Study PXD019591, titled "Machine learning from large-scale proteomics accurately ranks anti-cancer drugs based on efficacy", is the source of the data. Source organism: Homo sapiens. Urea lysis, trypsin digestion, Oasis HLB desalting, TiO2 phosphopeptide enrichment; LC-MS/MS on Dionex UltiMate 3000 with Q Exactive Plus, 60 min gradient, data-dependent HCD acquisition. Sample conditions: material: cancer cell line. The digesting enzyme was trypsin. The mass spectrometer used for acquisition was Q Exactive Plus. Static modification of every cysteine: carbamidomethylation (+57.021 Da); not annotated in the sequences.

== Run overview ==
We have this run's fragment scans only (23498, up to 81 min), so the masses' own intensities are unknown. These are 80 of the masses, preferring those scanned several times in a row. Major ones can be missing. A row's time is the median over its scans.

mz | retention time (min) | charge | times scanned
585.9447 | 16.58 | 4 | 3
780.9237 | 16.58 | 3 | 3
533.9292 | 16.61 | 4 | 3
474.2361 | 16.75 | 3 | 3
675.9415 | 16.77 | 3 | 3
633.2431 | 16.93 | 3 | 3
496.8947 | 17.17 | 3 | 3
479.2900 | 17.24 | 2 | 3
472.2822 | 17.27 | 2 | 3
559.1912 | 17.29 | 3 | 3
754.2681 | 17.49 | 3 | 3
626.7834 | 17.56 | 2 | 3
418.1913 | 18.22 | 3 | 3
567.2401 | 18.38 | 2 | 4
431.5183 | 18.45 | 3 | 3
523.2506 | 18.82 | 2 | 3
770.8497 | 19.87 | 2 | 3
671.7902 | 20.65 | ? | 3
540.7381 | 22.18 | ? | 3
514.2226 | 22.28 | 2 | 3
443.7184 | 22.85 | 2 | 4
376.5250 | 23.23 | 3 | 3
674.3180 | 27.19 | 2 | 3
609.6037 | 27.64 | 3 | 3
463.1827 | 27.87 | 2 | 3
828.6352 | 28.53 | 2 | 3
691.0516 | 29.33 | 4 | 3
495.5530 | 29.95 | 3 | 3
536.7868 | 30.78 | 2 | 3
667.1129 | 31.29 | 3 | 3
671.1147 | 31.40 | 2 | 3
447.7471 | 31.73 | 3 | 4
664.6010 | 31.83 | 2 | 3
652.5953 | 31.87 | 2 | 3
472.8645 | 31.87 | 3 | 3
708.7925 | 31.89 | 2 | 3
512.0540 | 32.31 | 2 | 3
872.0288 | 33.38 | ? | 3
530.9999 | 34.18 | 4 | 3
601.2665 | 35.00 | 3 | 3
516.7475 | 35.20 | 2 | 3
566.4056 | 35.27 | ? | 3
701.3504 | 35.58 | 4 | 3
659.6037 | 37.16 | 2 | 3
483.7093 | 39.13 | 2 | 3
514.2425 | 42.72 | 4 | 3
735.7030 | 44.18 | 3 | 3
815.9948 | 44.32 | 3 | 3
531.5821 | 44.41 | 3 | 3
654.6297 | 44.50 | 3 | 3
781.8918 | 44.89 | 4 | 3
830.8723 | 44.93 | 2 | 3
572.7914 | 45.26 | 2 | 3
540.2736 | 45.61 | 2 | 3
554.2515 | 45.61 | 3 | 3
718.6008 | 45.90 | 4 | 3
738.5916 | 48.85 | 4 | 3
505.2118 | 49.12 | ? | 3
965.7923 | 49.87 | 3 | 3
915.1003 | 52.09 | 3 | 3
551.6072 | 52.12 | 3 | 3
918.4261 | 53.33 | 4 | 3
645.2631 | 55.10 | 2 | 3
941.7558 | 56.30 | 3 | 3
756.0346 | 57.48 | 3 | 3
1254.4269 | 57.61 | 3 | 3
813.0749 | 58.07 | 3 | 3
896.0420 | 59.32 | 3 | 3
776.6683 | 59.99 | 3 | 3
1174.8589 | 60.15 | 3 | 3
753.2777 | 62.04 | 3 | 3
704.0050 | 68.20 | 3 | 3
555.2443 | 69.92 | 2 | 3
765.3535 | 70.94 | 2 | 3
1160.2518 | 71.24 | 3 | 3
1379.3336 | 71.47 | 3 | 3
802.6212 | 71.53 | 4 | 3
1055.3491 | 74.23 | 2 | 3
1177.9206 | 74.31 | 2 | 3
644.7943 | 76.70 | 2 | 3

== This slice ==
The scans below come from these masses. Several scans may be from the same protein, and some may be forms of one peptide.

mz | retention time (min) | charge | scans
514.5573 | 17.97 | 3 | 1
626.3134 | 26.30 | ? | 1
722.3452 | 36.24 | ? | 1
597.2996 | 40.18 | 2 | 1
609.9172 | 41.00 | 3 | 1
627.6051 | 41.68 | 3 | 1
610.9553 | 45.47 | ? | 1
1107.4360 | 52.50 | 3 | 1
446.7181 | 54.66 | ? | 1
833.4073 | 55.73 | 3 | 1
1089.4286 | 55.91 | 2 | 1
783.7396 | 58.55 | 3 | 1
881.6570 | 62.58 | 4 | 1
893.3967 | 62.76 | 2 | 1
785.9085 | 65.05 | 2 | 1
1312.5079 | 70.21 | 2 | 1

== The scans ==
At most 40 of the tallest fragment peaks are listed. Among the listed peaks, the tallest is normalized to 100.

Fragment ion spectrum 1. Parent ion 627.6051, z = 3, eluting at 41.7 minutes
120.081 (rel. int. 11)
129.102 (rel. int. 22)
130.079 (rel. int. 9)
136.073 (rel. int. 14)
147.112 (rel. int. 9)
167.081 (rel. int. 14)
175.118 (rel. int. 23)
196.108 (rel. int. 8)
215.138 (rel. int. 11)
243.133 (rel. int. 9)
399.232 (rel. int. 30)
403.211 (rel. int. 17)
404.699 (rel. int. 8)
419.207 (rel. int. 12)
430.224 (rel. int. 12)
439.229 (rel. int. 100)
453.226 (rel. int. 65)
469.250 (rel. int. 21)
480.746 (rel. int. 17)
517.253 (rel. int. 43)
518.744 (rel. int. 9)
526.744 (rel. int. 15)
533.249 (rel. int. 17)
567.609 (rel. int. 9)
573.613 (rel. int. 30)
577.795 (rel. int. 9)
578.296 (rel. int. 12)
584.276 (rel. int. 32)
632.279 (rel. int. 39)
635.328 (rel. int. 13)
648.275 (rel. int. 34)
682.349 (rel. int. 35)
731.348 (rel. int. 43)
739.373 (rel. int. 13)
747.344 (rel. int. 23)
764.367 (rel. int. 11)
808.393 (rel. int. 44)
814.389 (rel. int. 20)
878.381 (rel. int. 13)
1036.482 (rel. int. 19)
First choice: IERPGEGS[Phospho]PM[Oxidation]VDNPMR (0.50); or IERPGEGS[Phospho]PMVDNPM[Oxidation]R (0.50)
From: E3 ubiquitin-protein ligase UHRF1 (UHRF1, Q96T88)
Explained peaks for the leading candidate:
175.12	y1
215.14	a2
243.13	b2
399.23	b3
403.21	y3
404.70	b8-H3PO4++
453.23	b9-H3PO4++
517.25	y4
526.74	b10-H3PO4++
632.28	y5
682.35	b6
731.35	y6
739.37	b7
808.39	b8-H3PO4
814.39	y7-CH4SO
878.38	y7

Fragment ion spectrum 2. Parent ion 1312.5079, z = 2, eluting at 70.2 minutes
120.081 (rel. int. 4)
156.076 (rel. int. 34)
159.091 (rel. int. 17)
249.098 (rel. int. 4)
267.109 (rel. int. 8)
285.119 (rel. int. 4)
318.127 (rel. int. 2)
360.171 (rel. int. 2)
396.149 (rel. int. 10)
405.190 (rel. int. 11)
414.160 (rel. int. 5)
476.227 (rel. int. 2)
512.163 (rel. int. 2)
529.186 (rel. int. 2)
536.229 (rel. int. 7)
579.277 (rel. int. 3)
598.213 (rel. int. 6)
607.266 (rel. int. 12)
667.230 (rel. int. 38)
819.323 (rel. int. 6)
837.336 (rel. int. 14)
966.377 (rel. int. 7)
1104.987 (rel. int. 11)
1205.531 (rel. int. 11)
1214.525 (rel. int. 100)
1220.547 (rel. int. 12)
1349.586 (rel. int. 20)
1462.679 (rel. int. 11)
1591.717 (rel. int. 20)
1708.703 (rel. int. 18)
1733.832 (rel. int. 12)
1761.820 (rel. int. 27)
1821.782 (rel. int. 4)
First choice: AFWMAIGGDRDEIEGLS[Phospho]S[Phospho]DEEH (0.99)
From: Alpha- and gamma-adaptin-binding protein p34 (AAGAB, Q6PD74)
Explained peaks:
120.08	imm(F)
156.08	y1
159.09	imm(W)
267.11	y2-H2O
285.12	y2
318.13	internal WM
396.15	y3-H2O
405.19	b3
414.16	y3
529.19	y4
536.23	b4
579.28	a5
598.21	y5-H3PO4
607.27	b5
1220.55	b11
1349.59	b12
1462.68	b13
1591.72	b14
1733.83	a16
1761.82	b16

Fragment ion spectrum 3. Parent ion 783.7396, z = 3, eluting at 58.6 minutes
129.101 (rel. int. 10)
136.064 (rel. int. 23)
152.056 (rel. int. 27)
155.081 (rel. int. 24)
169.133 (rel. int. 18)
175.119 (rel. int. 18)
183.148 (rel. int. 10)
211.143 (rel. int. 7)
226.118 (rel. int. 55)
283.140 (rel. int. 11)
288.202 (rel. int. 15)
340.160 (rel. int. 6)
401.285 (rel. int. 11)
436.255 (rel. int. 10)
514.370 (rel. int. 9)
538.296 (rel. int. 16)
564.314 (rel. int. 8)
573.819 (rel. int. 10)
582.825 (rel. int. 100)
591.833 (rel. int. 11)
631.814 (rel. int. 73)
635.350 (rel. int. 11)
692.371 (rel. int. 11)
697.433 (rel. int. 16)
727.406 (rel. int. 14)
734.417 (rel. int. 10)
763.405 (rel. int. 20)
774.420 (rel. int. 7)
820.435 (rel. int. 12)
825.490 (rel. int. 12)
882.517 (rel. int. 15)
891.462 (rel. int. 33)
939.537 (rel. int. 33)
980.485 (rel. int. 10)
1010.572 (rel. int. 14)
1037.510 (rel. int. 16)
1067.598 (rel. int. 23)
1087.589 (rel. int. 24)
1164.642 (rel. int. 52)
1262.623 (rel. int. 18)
First choice: GAPQPIAGGAAPVPGAGGGANS[Phospho]LLLR (0.98)
From: PH domain leucine-rich repeat-containing protein phosphatase 1 (PHLPP1, O60346)
Explained peaks:
155.08	internal PG
175.12	y1
183.15	internal PI-CO
211.14	internal PI
226.12	b3
283.14	internal PGAG
288.20	y2
340.16	internal PGAGG
401.29	y3
436.26	internal PQPI
514.37	y4
564.31	b6
582.83	y13-H3PO4++
631.81	y13++
635.35	b7
692.37	b8
697.43	y6-H3PO4
820.44	b10
825.49	y8-H3PO4
882.52	y9-H3PO4
891.46	b11
939.54	y10-H3PO4
980.49	y9
1010.57	y11-H3PO4
1037.51	y10
1067.60	y12-H3PO4
1087.59	b13
1164.64	y13-H3PO4
1262.62	y13

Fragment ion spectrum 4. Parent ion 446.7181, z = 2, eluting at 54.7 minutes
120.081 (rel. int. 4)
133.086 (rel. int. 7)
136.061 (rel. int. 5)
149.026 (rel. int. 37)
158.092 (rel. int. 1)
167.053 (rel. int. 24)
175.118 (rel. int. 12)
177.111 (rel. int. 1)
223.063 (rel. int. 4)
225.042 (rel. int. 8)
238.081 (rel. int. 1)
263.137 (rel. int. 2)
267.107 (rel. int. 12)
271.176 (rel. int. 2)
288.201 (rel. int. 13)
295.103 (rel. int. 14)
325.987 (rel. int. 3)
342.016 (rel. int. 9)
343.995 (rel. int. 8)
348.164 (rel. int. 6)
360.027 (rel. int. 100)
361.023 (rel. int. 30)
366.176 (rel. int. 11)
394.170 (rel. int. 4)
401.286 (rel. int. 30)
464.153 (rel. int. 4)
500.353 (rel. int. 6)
First choice: [Gln->pyro-Glu]-QGS[Phospho]GVILR (0.99)
From: Adapter molecule crk (CRK, P46108)
Explained peaks:
158.09	y1-NH3
175.12	y1
238.08	b3-H3PO4
271.18	y2-NH3
288.20	y2
295.10	b4-H3PO4
394.17	b5-H3PO4
401.29	y3
500.35	y4

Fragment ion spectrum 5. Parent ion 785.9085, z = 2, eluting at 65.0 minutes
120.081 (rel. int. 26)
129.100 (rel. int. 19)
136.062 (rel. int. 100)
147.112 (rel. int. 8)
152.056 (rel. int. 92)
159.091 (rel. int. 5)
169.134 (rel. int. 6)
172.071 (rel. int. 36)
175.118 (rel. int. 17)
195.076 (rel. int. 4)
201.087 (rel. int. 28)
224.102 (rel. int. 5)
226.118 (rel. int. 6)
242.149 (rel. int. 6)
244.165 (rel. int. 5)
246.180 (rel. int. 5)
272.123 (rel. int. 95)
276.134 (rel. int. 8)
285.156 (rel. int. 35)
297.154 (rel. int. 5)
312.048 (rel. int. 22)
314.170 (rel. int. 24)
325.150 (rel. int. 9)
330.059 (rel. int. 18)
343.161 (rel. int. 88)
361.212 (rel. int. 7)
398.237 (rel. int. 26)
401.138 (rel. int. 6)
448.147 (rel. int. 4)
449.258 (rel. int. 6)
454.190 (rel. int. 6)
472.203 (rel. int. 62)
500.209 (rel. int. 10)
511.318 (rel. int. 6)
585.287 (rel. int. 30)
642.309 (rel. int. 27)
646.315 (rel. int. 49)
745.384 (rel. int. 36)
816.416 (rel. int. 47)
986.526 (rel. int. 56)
First choice: [Carbamyl]-DLAEIGIAVGNNDVK (0.85)
From: Kinesin-1 heavy chain (KIF5B, P33176)
Explained peaks:
129.10	y1-H2O
147.11	y1
172.07	internal GN
201.09	internal AE
242.15	internal GIA
246.18	y2
272.12	b2
314.17	internal LAE
325.15	b3-H2O
343.16	b3
361.21	y3
401.14	internal GNND
454.19	b4-H2O
472.20	b4
585.29	b5
642.31	b6
646.32	y6
745.38	y7
816.42	y8
986.53	y10

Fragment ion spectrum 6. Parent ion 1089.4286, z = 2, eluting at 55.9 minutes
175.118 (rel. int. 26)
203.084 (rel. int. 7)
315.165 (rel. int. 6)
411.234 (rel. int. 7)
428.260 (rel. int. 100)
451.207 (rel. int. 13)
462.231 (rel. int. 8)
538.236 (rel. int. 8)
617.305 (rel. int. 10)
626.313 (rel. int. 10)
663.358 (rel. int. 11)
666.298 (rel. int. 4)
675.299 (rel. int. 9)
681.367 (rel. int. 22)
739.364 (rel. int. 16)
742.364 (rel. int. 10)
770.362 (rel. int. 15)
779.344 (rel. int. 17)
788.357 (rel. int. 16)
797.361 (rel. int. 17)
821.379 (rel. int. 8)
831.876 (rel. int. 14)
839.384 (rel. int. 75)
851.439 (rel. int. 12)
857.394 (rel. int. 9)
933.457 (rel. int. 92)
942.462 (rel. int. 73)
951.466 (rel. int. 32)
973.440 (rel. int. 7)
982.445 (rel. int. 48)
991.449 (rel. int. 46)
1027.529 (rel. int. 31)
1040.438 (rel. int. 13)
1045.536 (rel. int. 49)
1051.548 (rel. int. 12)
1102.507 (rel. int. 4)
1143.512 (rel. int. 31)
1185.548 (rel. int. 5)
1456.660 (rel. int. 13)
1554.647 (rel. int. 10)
First choice: AMVSPFHS[Phospho]PPST[Phospho]PSS[Phospho]PGVR (0.50); or AMVSPFHS[Phospho]PPS[Phospho]TPSS[Phospho]PGVR (0.30)
From: CapZ-interacting protein (RCSD1, Q6JBY9)
Explained peaks for the leading candidate:
175.12	y1
203.08	b2
411.23	y4-NH3
428.26	y4
681.37	y7-H3PO4
742.36	a7
770.36	b7
779.34	y7
839.38	b8-H3PO4
1040.44	precursor-H3PO4++
1143.51	y11-H3PO4

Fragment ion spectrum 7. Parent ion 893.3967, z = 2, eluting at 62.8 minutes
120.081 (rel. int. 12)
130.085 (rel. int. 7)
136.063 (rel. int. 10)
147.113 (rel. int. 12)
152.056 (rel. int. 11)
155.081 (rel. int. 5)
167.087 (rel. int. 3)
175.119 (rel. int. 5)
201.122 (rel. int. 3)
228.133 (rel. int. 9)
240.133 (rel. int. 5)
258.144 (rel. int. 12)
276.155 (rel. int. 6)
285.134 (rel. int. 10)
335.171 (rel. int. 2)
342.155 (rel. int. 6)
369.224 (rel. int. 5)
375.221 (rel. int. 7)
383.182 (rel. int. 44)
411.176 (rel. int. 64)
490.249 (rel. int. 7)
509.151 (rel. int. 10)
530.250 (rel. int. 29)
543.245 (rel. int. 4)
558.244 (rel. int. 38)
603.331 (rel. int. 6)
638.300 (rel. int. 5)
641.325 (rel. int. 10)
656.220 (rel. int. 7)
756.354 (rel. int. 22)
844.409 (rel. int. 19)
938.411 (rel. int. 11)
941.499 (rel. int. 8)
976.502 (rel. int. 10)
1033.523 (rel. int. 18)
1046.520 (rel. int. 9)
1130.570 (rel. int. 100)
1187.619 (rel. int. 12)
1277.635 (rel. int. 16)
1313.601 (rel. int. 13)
First choice: S[Phospho]FGHFPGPEFLDVEK (0.99)
From: Rho GTPase-activating protein 12 (ARHGAP12, Q8IWW6)
Explained peaks:
120.08	imm(F)
130.09	y1-NH3
147.11	y1
155.08	internal PG
258.14	y2-H2O
276.16	y2
285.13	internal HF
342.16	internal FGH
375.22	y3
411.18	b4-H3PO4
490.25	y4
509.15	b4
543.25	b10-H3PO4++
558.24	b5-H3PO4
603.33	y5
641.33	internal PGPEFL
656.22	b5
844.41	precursor-H3PO4++
938.41	b9-H3PO4
976.50	y8
1033.52	y9
1130.57	y10
1277.64	y11
1313.60	b12-H3PO4

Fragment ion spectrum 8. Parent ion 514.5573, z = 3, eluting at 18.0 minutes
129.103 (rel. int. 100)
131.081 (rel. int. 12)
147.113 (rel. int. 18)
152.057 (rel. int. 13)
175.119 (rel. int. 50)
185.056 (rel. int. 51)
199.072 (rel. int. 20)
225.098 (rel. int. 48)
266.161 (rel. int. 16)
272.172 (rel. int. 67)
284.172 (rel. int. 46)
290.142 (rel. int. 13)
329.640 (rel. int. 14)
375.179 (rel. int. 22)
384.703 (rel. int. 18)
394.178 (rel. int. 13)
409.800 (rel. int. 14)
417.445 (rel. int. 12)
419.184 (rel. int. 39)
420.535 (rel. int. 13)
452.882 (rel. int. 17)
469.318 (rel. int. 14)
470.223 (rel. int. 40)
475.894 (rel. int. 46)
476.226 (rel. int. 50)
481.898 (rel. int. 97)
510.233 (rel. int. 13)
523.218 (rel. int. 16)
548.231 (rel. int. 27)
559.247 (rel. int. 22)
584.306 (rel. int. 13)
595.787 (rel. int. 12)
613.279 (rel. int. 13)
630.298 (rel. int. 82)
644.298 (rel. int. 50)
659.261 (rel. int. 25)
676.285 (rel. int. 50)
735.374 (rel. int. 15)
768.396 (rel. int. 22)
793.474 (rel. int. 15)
First choice: SPS[Phospho]RTEKQEEDR (0.85); or S[Phospho]PSRTEKQEEDR (0.10)
From: CapZ-interacting protein (RCSD1, Q6JBY9)
Explained peaks for the leading candidate:
175.12	y1
290.14	y2
329.64	y5-H2O++
384.70	b7-H3PO4++
394.18	y6-NH3++
419.18	y3
481.90	precursor-H3PO4+++
548.23	y4
595.79	y9++
630.30	y10-H3PO4++
659.26	y5-NH3
676.29	y5
768.40	b7-H3PO4

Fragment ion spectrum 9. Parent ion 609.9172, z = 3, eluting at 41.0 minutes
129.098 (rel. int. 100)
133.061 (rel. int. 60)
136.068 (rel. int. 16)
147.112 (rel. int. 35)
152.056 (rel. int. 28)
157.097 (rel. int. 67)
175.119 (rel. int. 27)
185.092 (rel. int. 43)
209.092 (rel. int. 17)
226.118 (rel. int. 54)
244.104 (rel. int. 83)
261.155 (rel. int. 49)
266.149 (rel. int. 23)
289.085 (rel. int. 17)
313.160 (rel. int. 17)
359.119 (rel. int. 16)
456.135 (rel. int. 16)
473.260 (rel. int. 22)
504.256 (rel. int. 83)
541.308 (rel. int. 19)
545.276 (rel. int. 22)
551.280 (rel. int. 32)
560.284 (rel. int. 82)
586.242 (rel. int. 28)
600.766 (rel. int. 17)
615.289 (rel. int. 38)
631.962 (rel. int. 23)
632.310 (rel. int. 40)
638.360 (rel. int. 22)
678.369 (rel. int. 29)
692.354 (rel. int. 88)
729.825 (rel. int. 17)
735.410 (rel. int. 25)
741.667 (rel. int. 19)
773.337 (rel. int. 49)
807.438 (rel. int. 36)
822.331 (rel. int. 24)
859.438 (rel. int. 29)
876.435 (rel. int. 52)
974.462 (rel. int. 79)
First choice: SPSSQETHDS[Phospho]PFCLR (0.80)
From: DEP domain-containing mTOR-interacting protein (DEPTOR, Q8TB45), if the peptide is right
Explained peaks:
157.10	a2
175.12	y1
185.09	b2
692.35	y5
729.83	y12-H3PO4++
773.34	y13-H3PO4++
822.33	y13++

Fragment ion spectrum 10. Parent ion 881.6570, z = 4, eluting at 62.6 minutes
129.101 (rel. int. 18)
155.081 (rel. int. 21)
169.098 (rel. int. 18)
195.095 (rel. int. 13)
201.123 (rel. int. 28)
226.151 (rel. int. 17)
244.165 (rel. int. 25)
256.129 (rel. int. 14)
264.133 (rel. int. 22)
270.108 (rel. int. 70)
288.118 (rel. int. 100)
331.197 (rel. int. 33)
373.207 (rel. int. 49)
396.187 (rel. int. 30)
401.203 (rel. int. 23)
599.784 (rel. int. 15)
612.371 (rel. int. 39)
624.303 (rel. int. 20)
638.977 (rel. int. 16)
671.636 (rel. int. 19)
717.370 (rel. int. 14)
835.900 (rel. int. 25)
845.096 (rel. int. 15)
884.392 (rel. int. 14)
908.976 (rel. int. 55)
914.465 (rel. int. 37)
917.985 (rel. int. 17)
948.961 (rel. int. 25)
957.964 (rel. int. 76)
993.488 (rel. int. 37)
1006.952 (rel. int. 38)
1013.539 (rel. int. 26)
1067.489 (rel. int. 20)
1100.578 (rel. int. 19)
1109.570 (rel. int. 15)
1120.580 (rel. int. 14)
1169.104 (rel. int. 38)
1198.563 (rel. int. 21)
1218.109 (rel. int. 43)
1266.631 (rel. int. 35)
First choice: ATDIPASAS[Phospho]PPPVAGVPFFKQS[Phospho]PGHQS[Phospho]PLASPK (0.75); or ATDIPAS[Phospho]ASPPPVAGVPFFKQS[Phospho]PGHQS[Phospho]PLASPK (0.15)
From: Zinc finger protein 687 (ZNF687, Q8N1G0)
Explained peaks for the leading candidate:
129.10	y1-H2O
155.08	b2-H2O
169.10	internal PA
244.17	y2
256.13	internal PAS
270.11	b3-H2O
288.12	b3
331.20	y3
373.21	a4
401.20	b4
599.78	y11++
612.37	y6
671.64	y17+++
835.90	y15-H3PO4++
957.96	y17-H3PO4++
1006.95	y17++
1100.58	y11-H3PO4
1198.56	y11
1218.11	y23-H3PO4++
1266.63	y24-H3PO4++

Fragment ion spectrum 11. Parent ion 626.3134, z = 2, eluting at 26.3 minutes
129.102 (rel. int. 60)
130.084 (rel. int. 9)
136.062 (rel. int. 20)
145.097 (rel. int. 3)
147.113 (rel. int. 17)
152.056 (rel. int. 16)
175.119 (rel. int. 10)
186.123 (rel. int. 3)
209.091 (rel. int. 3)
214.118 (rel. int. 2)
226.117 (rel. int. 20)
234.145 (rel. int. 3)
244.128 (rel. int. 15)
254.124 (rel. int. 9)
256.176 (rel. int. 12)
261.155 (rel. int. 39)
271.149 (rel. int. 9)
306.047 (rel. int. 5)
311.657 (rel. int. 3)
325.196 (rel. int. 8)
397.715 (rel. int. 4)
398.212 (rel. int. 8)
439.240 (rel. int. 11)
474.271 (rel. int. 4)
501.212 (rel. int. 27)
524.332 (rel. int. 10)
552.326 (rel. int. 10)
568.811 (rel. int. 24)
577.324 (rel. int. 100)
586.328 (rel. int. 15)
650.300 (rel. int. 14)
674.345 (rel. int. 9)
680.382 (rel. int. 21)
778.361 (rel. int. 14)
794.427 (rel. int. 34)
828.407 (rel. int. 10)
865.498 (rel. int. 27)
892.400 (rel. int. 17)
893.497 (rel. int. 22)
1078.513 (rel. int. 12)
First choice: RVS[Phospho]NIQNVNK (0.99)
From: Abnormal spindle-like microcephaly-associated protein (ASPM, Q8IZT6)
Explained peaks:
129.10	y1-H2O
130.08	y1-NH3
147.11	y1
186.12	internal NV-CO
214.12	internal NV
244.13	y2-NH3
256.18	b2
261.16	y2
325.20	b3-H3PO4
397.72	b7-H3PO4++
439.24	b4-H3PO4
474.27	y4
552.33	b5-H3PO4
577.32	precursor-H3PO4++
650.30	b5
680.38	b6-H3PO4
778.36	b6
794.43	b7-H3PO4
892.40	b7
893.50	b8-H3PO4

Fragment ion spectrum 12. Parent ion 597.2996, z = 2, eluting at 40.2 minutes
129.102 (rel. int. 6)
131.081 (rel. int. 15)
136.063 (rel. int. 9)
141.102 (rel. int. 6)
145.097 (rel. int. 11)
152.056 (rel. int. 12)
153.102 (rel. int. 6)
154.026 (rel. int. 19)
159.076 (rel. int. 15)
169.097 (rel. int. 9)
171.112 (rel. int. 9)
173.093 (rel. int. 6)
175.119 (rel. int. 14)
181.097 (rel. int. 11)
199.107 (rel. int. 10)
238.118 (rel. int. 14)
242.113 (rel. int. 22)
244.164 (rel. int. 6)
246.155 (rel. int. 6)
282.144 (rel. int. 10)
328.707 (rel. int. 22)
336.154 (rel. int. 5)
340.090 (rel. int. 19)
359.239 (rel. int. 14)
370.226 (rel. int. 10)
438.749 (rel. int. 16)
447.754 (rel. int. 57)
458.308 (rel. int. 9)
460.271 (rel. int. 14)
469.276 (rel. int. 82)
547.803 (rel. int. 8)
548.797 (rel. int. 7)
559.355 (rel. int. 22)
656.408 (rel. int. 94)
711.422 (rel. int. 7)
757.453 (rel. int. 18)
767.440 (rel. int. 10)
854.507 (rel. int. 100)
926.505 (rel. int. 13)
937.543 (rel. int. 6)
First choice: SAT[Phospho]PTPTVIAR (0.99)
From: Zinc finger protein 516 (ZNF516, Q92618)
Explained peaks:
131.08	a2
159.08	b2
171.11	internal PT-CO
175.12	y1
181.10	internal PT-H2O
199.11	internal PT
242.11	b3-H3PO4
246.16	y2
328.71	y6++
340.09	b3
359.24	y3
370.23	y7-H2O++
458.31	y4
469.28	y9-H3PO4++
559.36	y5
656.41	y6
757.45	y7
854.51	y8
937.54	y9-H3PO4

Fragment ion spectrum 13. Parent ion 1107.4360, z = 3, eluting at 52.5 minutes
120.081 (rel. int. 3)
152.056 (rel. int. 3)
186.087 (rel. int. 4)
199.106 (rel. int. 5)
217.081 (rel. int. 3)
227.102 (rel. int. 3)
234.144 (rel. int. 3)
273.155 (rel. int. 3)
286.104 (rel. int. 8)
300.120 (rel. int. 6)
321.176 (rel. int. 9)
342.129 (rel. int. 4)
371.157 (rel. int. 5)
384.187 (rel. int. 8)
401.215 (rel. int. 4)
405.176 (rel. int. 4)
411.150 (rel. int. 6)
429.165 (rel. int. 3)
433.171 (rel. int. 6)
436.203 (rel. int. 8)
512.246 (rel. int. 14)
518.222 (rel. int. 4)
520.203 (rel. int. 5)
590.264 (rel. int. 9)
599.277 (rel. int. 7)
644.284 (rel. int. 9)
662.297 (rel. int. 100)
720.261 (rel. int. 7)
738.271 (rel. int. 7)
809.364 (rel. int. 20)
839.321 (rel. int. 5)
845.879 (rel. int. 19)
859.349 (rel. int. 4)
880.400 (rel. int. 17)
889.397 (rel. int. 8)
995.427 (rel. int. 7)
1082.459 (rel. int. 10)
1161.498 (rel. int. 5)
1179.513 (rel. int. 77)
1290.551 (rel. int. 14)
First choice: TDS[Phospho]FSSMTSDSDTTSPTGQQPSDAFPEDSSK (0.30); or TDSFSSMTSDS[Phospho]DTTSPTGQQPSDAFPEDSSK (0.15); or TDSFS[Phospho]SMTSDSDTTSPTGQQPSDAFPEDSSK (0.10); or TDSFSS[Phospho]MTSDSDTTSPTGQQPSDAFPEDSSK (0.10)
From: Rho GTPase-activating protein 25 (ARHGAP25, P42331), if the peptide is right
Explained peaks for the leading candidate:
120.08	imm(F)
186.09	internal GQ
199.11	internal PT
217.08	b2
227.10	internal PE
234.14	y2
286.10	b3-H3PO4
300.12	internal PSD
321.18	y3
342.13	internal PED
371.16	internal PSDA
384.19	internal PTGQ
433.17	b4-H3PO4
436.20	y4
512.25	internal PTGQQ
518.22	internal PSDAF
520.20	b5-H3PO4
590.26	y11++
644.28	y6-H2O
662.30	y6
738.27	b7-H3PO4
809.36	y7
839.32	b8-H3PO4
845.88	y16++
880.40	y8
889.40	y17++
995.43	y9
1082.46	y10
1161.50	y11-H2O
1179.51	y11
1290.55	y12-NH3

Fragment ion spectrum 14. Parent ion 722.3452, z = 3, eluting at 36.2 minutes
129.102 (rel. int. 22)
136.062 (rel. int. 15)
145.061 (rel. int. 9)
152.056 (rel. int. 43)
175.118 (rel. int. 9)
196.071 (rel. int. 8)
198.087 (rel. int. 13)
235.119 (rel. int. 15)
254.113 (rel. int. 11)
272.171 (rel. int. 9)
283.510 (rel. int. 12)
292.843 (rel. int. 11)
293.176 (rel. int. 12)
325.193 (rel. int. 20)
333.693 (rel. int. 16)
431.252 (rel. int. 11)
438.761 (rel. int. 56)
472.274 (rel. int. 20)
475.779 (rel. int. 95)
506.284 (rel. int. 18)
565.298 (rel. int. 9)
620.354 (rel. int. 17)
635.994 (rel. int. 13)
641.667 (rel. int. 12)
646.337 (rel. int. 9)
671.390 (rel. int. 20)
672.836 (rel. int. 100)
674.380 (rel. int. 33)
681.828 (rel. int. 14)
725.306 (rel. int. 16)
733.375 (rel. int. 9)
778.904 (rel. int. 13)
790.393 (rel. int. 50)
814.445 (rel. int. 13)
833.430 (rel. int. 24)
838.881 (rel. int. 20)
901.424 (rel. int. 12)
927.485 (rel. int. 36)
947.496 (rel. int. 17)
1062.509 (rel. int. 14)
First choice: GSS[Phospho]PSIRPIQGSQGSSSPVEK (0.85)
From: Ubiquitin carboxyl-terminal hydrolase BAP1 (BAP1, Q92560)
Explained peaks:
129.10	y1-H2O
145.06	b2
472.27	y4
646.34	y6
733.38	y7
778.90	y15++
790.39	y8
838.88	b17-NH3++
901.42	y9-NH3
927.49	y18++
1062.51	y11

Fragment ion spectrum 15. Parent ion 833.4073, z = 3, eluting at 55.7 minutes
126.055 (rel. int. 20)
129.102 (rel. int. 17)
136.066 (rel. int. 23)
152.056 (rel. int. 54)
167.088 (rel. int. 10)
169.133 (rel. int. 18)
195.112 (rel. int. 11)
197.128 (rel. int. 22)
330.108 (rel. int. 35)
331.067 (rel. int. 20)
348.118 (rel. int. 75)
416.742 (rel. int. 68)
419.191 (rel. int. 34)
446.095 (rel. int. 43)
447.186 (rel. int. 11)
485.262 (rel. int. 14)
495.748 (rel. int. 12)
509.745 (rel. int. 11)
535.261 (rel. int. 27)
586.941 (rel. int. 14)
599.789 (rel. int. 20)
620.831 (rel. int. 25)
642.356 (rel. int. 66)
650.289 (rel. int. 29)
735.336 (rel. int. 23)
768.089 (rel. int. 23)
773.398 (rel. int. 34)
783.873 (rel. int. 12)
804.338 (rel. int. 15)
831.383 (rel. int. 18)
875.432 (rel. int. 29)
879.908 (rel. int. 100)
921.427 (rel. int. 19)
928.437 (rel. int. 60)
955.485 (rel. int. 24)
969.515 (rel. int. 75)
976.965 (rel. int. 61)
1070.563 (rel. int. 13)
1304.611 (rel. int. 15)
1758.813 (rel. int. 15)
First choice: KEGSYSSLS[Phospho]PPTLTPVMPVNAGGK isolated at M+1 (0.60); or KEGS[Phospho]YSSLSPPTLTPVMPVNAGGK isolated at M+1 (0.10); or KEGSYSS[Phospho]LSPPTLTPVMPVNAGGK isolated at M+1 (0.10); or KEGSYS[Phospho]SLSPPTLTPVMPVNAGGK isolated at M+1 (0.10)
From: Probable JmjC domain-containing histone demethylation protein 2C (JMJD1C, Q15652)
Explained peaks for the leading candidate:
129.10	y1-H2O
485.26	y10++
509.75	b10-H3PO4++
642.36	y7
773.40	y8
921.43	b9-H3PO4
928.44	b17++
969.52	y10
976.97	b18++
1070.56	y11

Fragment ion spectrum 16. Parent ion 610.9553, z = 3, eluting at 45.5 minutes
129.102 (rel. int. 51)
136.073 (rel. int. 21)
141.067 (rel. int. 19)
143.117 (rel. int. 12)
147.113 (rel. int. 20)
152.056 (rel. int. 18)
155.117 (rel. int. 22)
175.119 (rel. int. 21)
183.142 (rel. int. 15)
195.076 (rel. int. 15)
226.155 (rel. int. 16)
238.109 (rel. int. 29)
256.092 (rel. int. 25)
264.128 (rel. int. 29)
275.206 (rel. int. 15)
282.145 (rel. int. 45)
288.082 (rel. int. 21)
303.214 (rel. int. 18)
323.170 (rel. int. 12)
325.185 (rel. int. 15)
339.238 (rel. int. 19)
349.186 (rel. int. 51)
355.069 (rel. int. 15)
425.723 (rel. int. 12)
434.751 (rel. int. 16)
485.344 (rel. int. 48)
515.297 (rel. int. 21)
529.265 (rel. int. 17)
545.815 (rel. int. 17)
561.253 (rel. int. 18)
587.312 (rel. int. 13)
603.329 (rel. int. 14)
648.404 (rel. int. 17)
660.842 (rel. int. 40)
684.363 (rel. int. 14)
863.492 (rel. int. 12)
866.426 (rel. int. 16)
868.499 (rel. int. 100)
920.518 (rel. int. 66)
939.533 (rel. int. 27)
First choice: ETS[Phospho]IDDGLGSQYPLKK (0.55); or ET[Phospho]SIDDGLGSQYPLKK (0.45)
From: Nuclear factor of activated T-cells, cytoplasmic 3 (NFATC3, Q12968)
Explained peaks for the leading candidate:
129.10	y1-H2O
136.07	imm(Y)
147.11	y1
275.21	y2
288.08	internal DDG
339.24	internal PLK
485.34	y4
545.82	y10++
603.33	y11++
648.40	y5
660.84	y12++
863.49	y7
920.52	y8

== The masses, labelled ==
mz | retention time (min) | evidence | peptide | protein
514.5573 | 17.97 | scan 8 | SPS[Phospho]RTEKQEEDR (site uncertain) | RCSD1
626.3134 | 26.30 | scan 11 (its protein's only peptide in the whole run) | RVS[Phospho]NIQNVNK | ASPM (rests on one peptide)
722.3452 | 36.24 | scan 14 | GSS[Phospho]PSIRPIQGSQGSSSPVEK | BAP1
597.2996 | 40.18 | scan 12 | SAT[Phospho]PTPTVIAR | ZNF516
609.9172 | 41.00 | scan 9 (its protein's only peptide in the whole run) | SPSSQETHDS[Phospho]PFCLR (uncertain) | DEPTOR, if the peptide is right (rests on one peptide)
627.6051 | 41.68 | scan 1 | IERPGEGS[Phospho]PM[Oxidation]VDNPMR (site uncertain) | UHRF1
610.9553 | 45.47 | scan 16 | ETS[Phospho]IDDGLGSQYPLKK (site uncertain) | NFATC3
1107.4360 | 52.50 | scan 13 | TDS[Phospho]FSSMTSDSDTTSPTGQQPSDAFPEDSSK (only a guess) | ARHGAP25, if the peptide is right
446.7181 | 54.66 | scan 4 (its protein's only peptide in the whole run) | [Gln->pyro-Glu]-QGS[Phospho]GVILR | CRK (rests on one peptide)
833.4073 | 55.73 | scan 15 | KEGSYSSLS[Phospho]PPTLTPVMPVNAGGK isolated at M+1 (site uncertain) | JMJD1C
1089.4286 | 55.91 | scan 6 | AMVSPFHS[Phospho]PPST[Phospho]PSS[Phospho]PGVR (site uncertain) | RCSD1
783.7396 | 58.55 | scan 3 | GAPQPIAGGAAPVPGAGGGANS[Phospho]LLLR | PHLPP1
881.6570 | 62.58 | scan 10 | ATDIPASAS[Phospho]PPPVAGVPFFKQS[Phospho]PGHQS[Phospho]PLASPK (site uncertain) | ZNF687
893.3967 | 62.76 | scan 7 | S[Phospho]FGHFPGPEFLDVEK | ARHGAP12
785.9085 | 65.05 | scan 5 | [Carbamyl]-DLAEIGIAVGNNDVK | KIF5B
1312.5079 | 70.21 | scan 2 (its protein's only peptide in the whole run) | AFWMAIGGDRDEIEGLS[Phospho]S[Phospho]DEEH | AAGAB (rests on one peptide)

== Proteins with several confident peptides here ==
- Scans 6 and 8: 2 peptides of CapZ-interacting protein (RCSD1, Q6JBY9). These scans cover residues 113-131 and 242-253 of its 416 residues.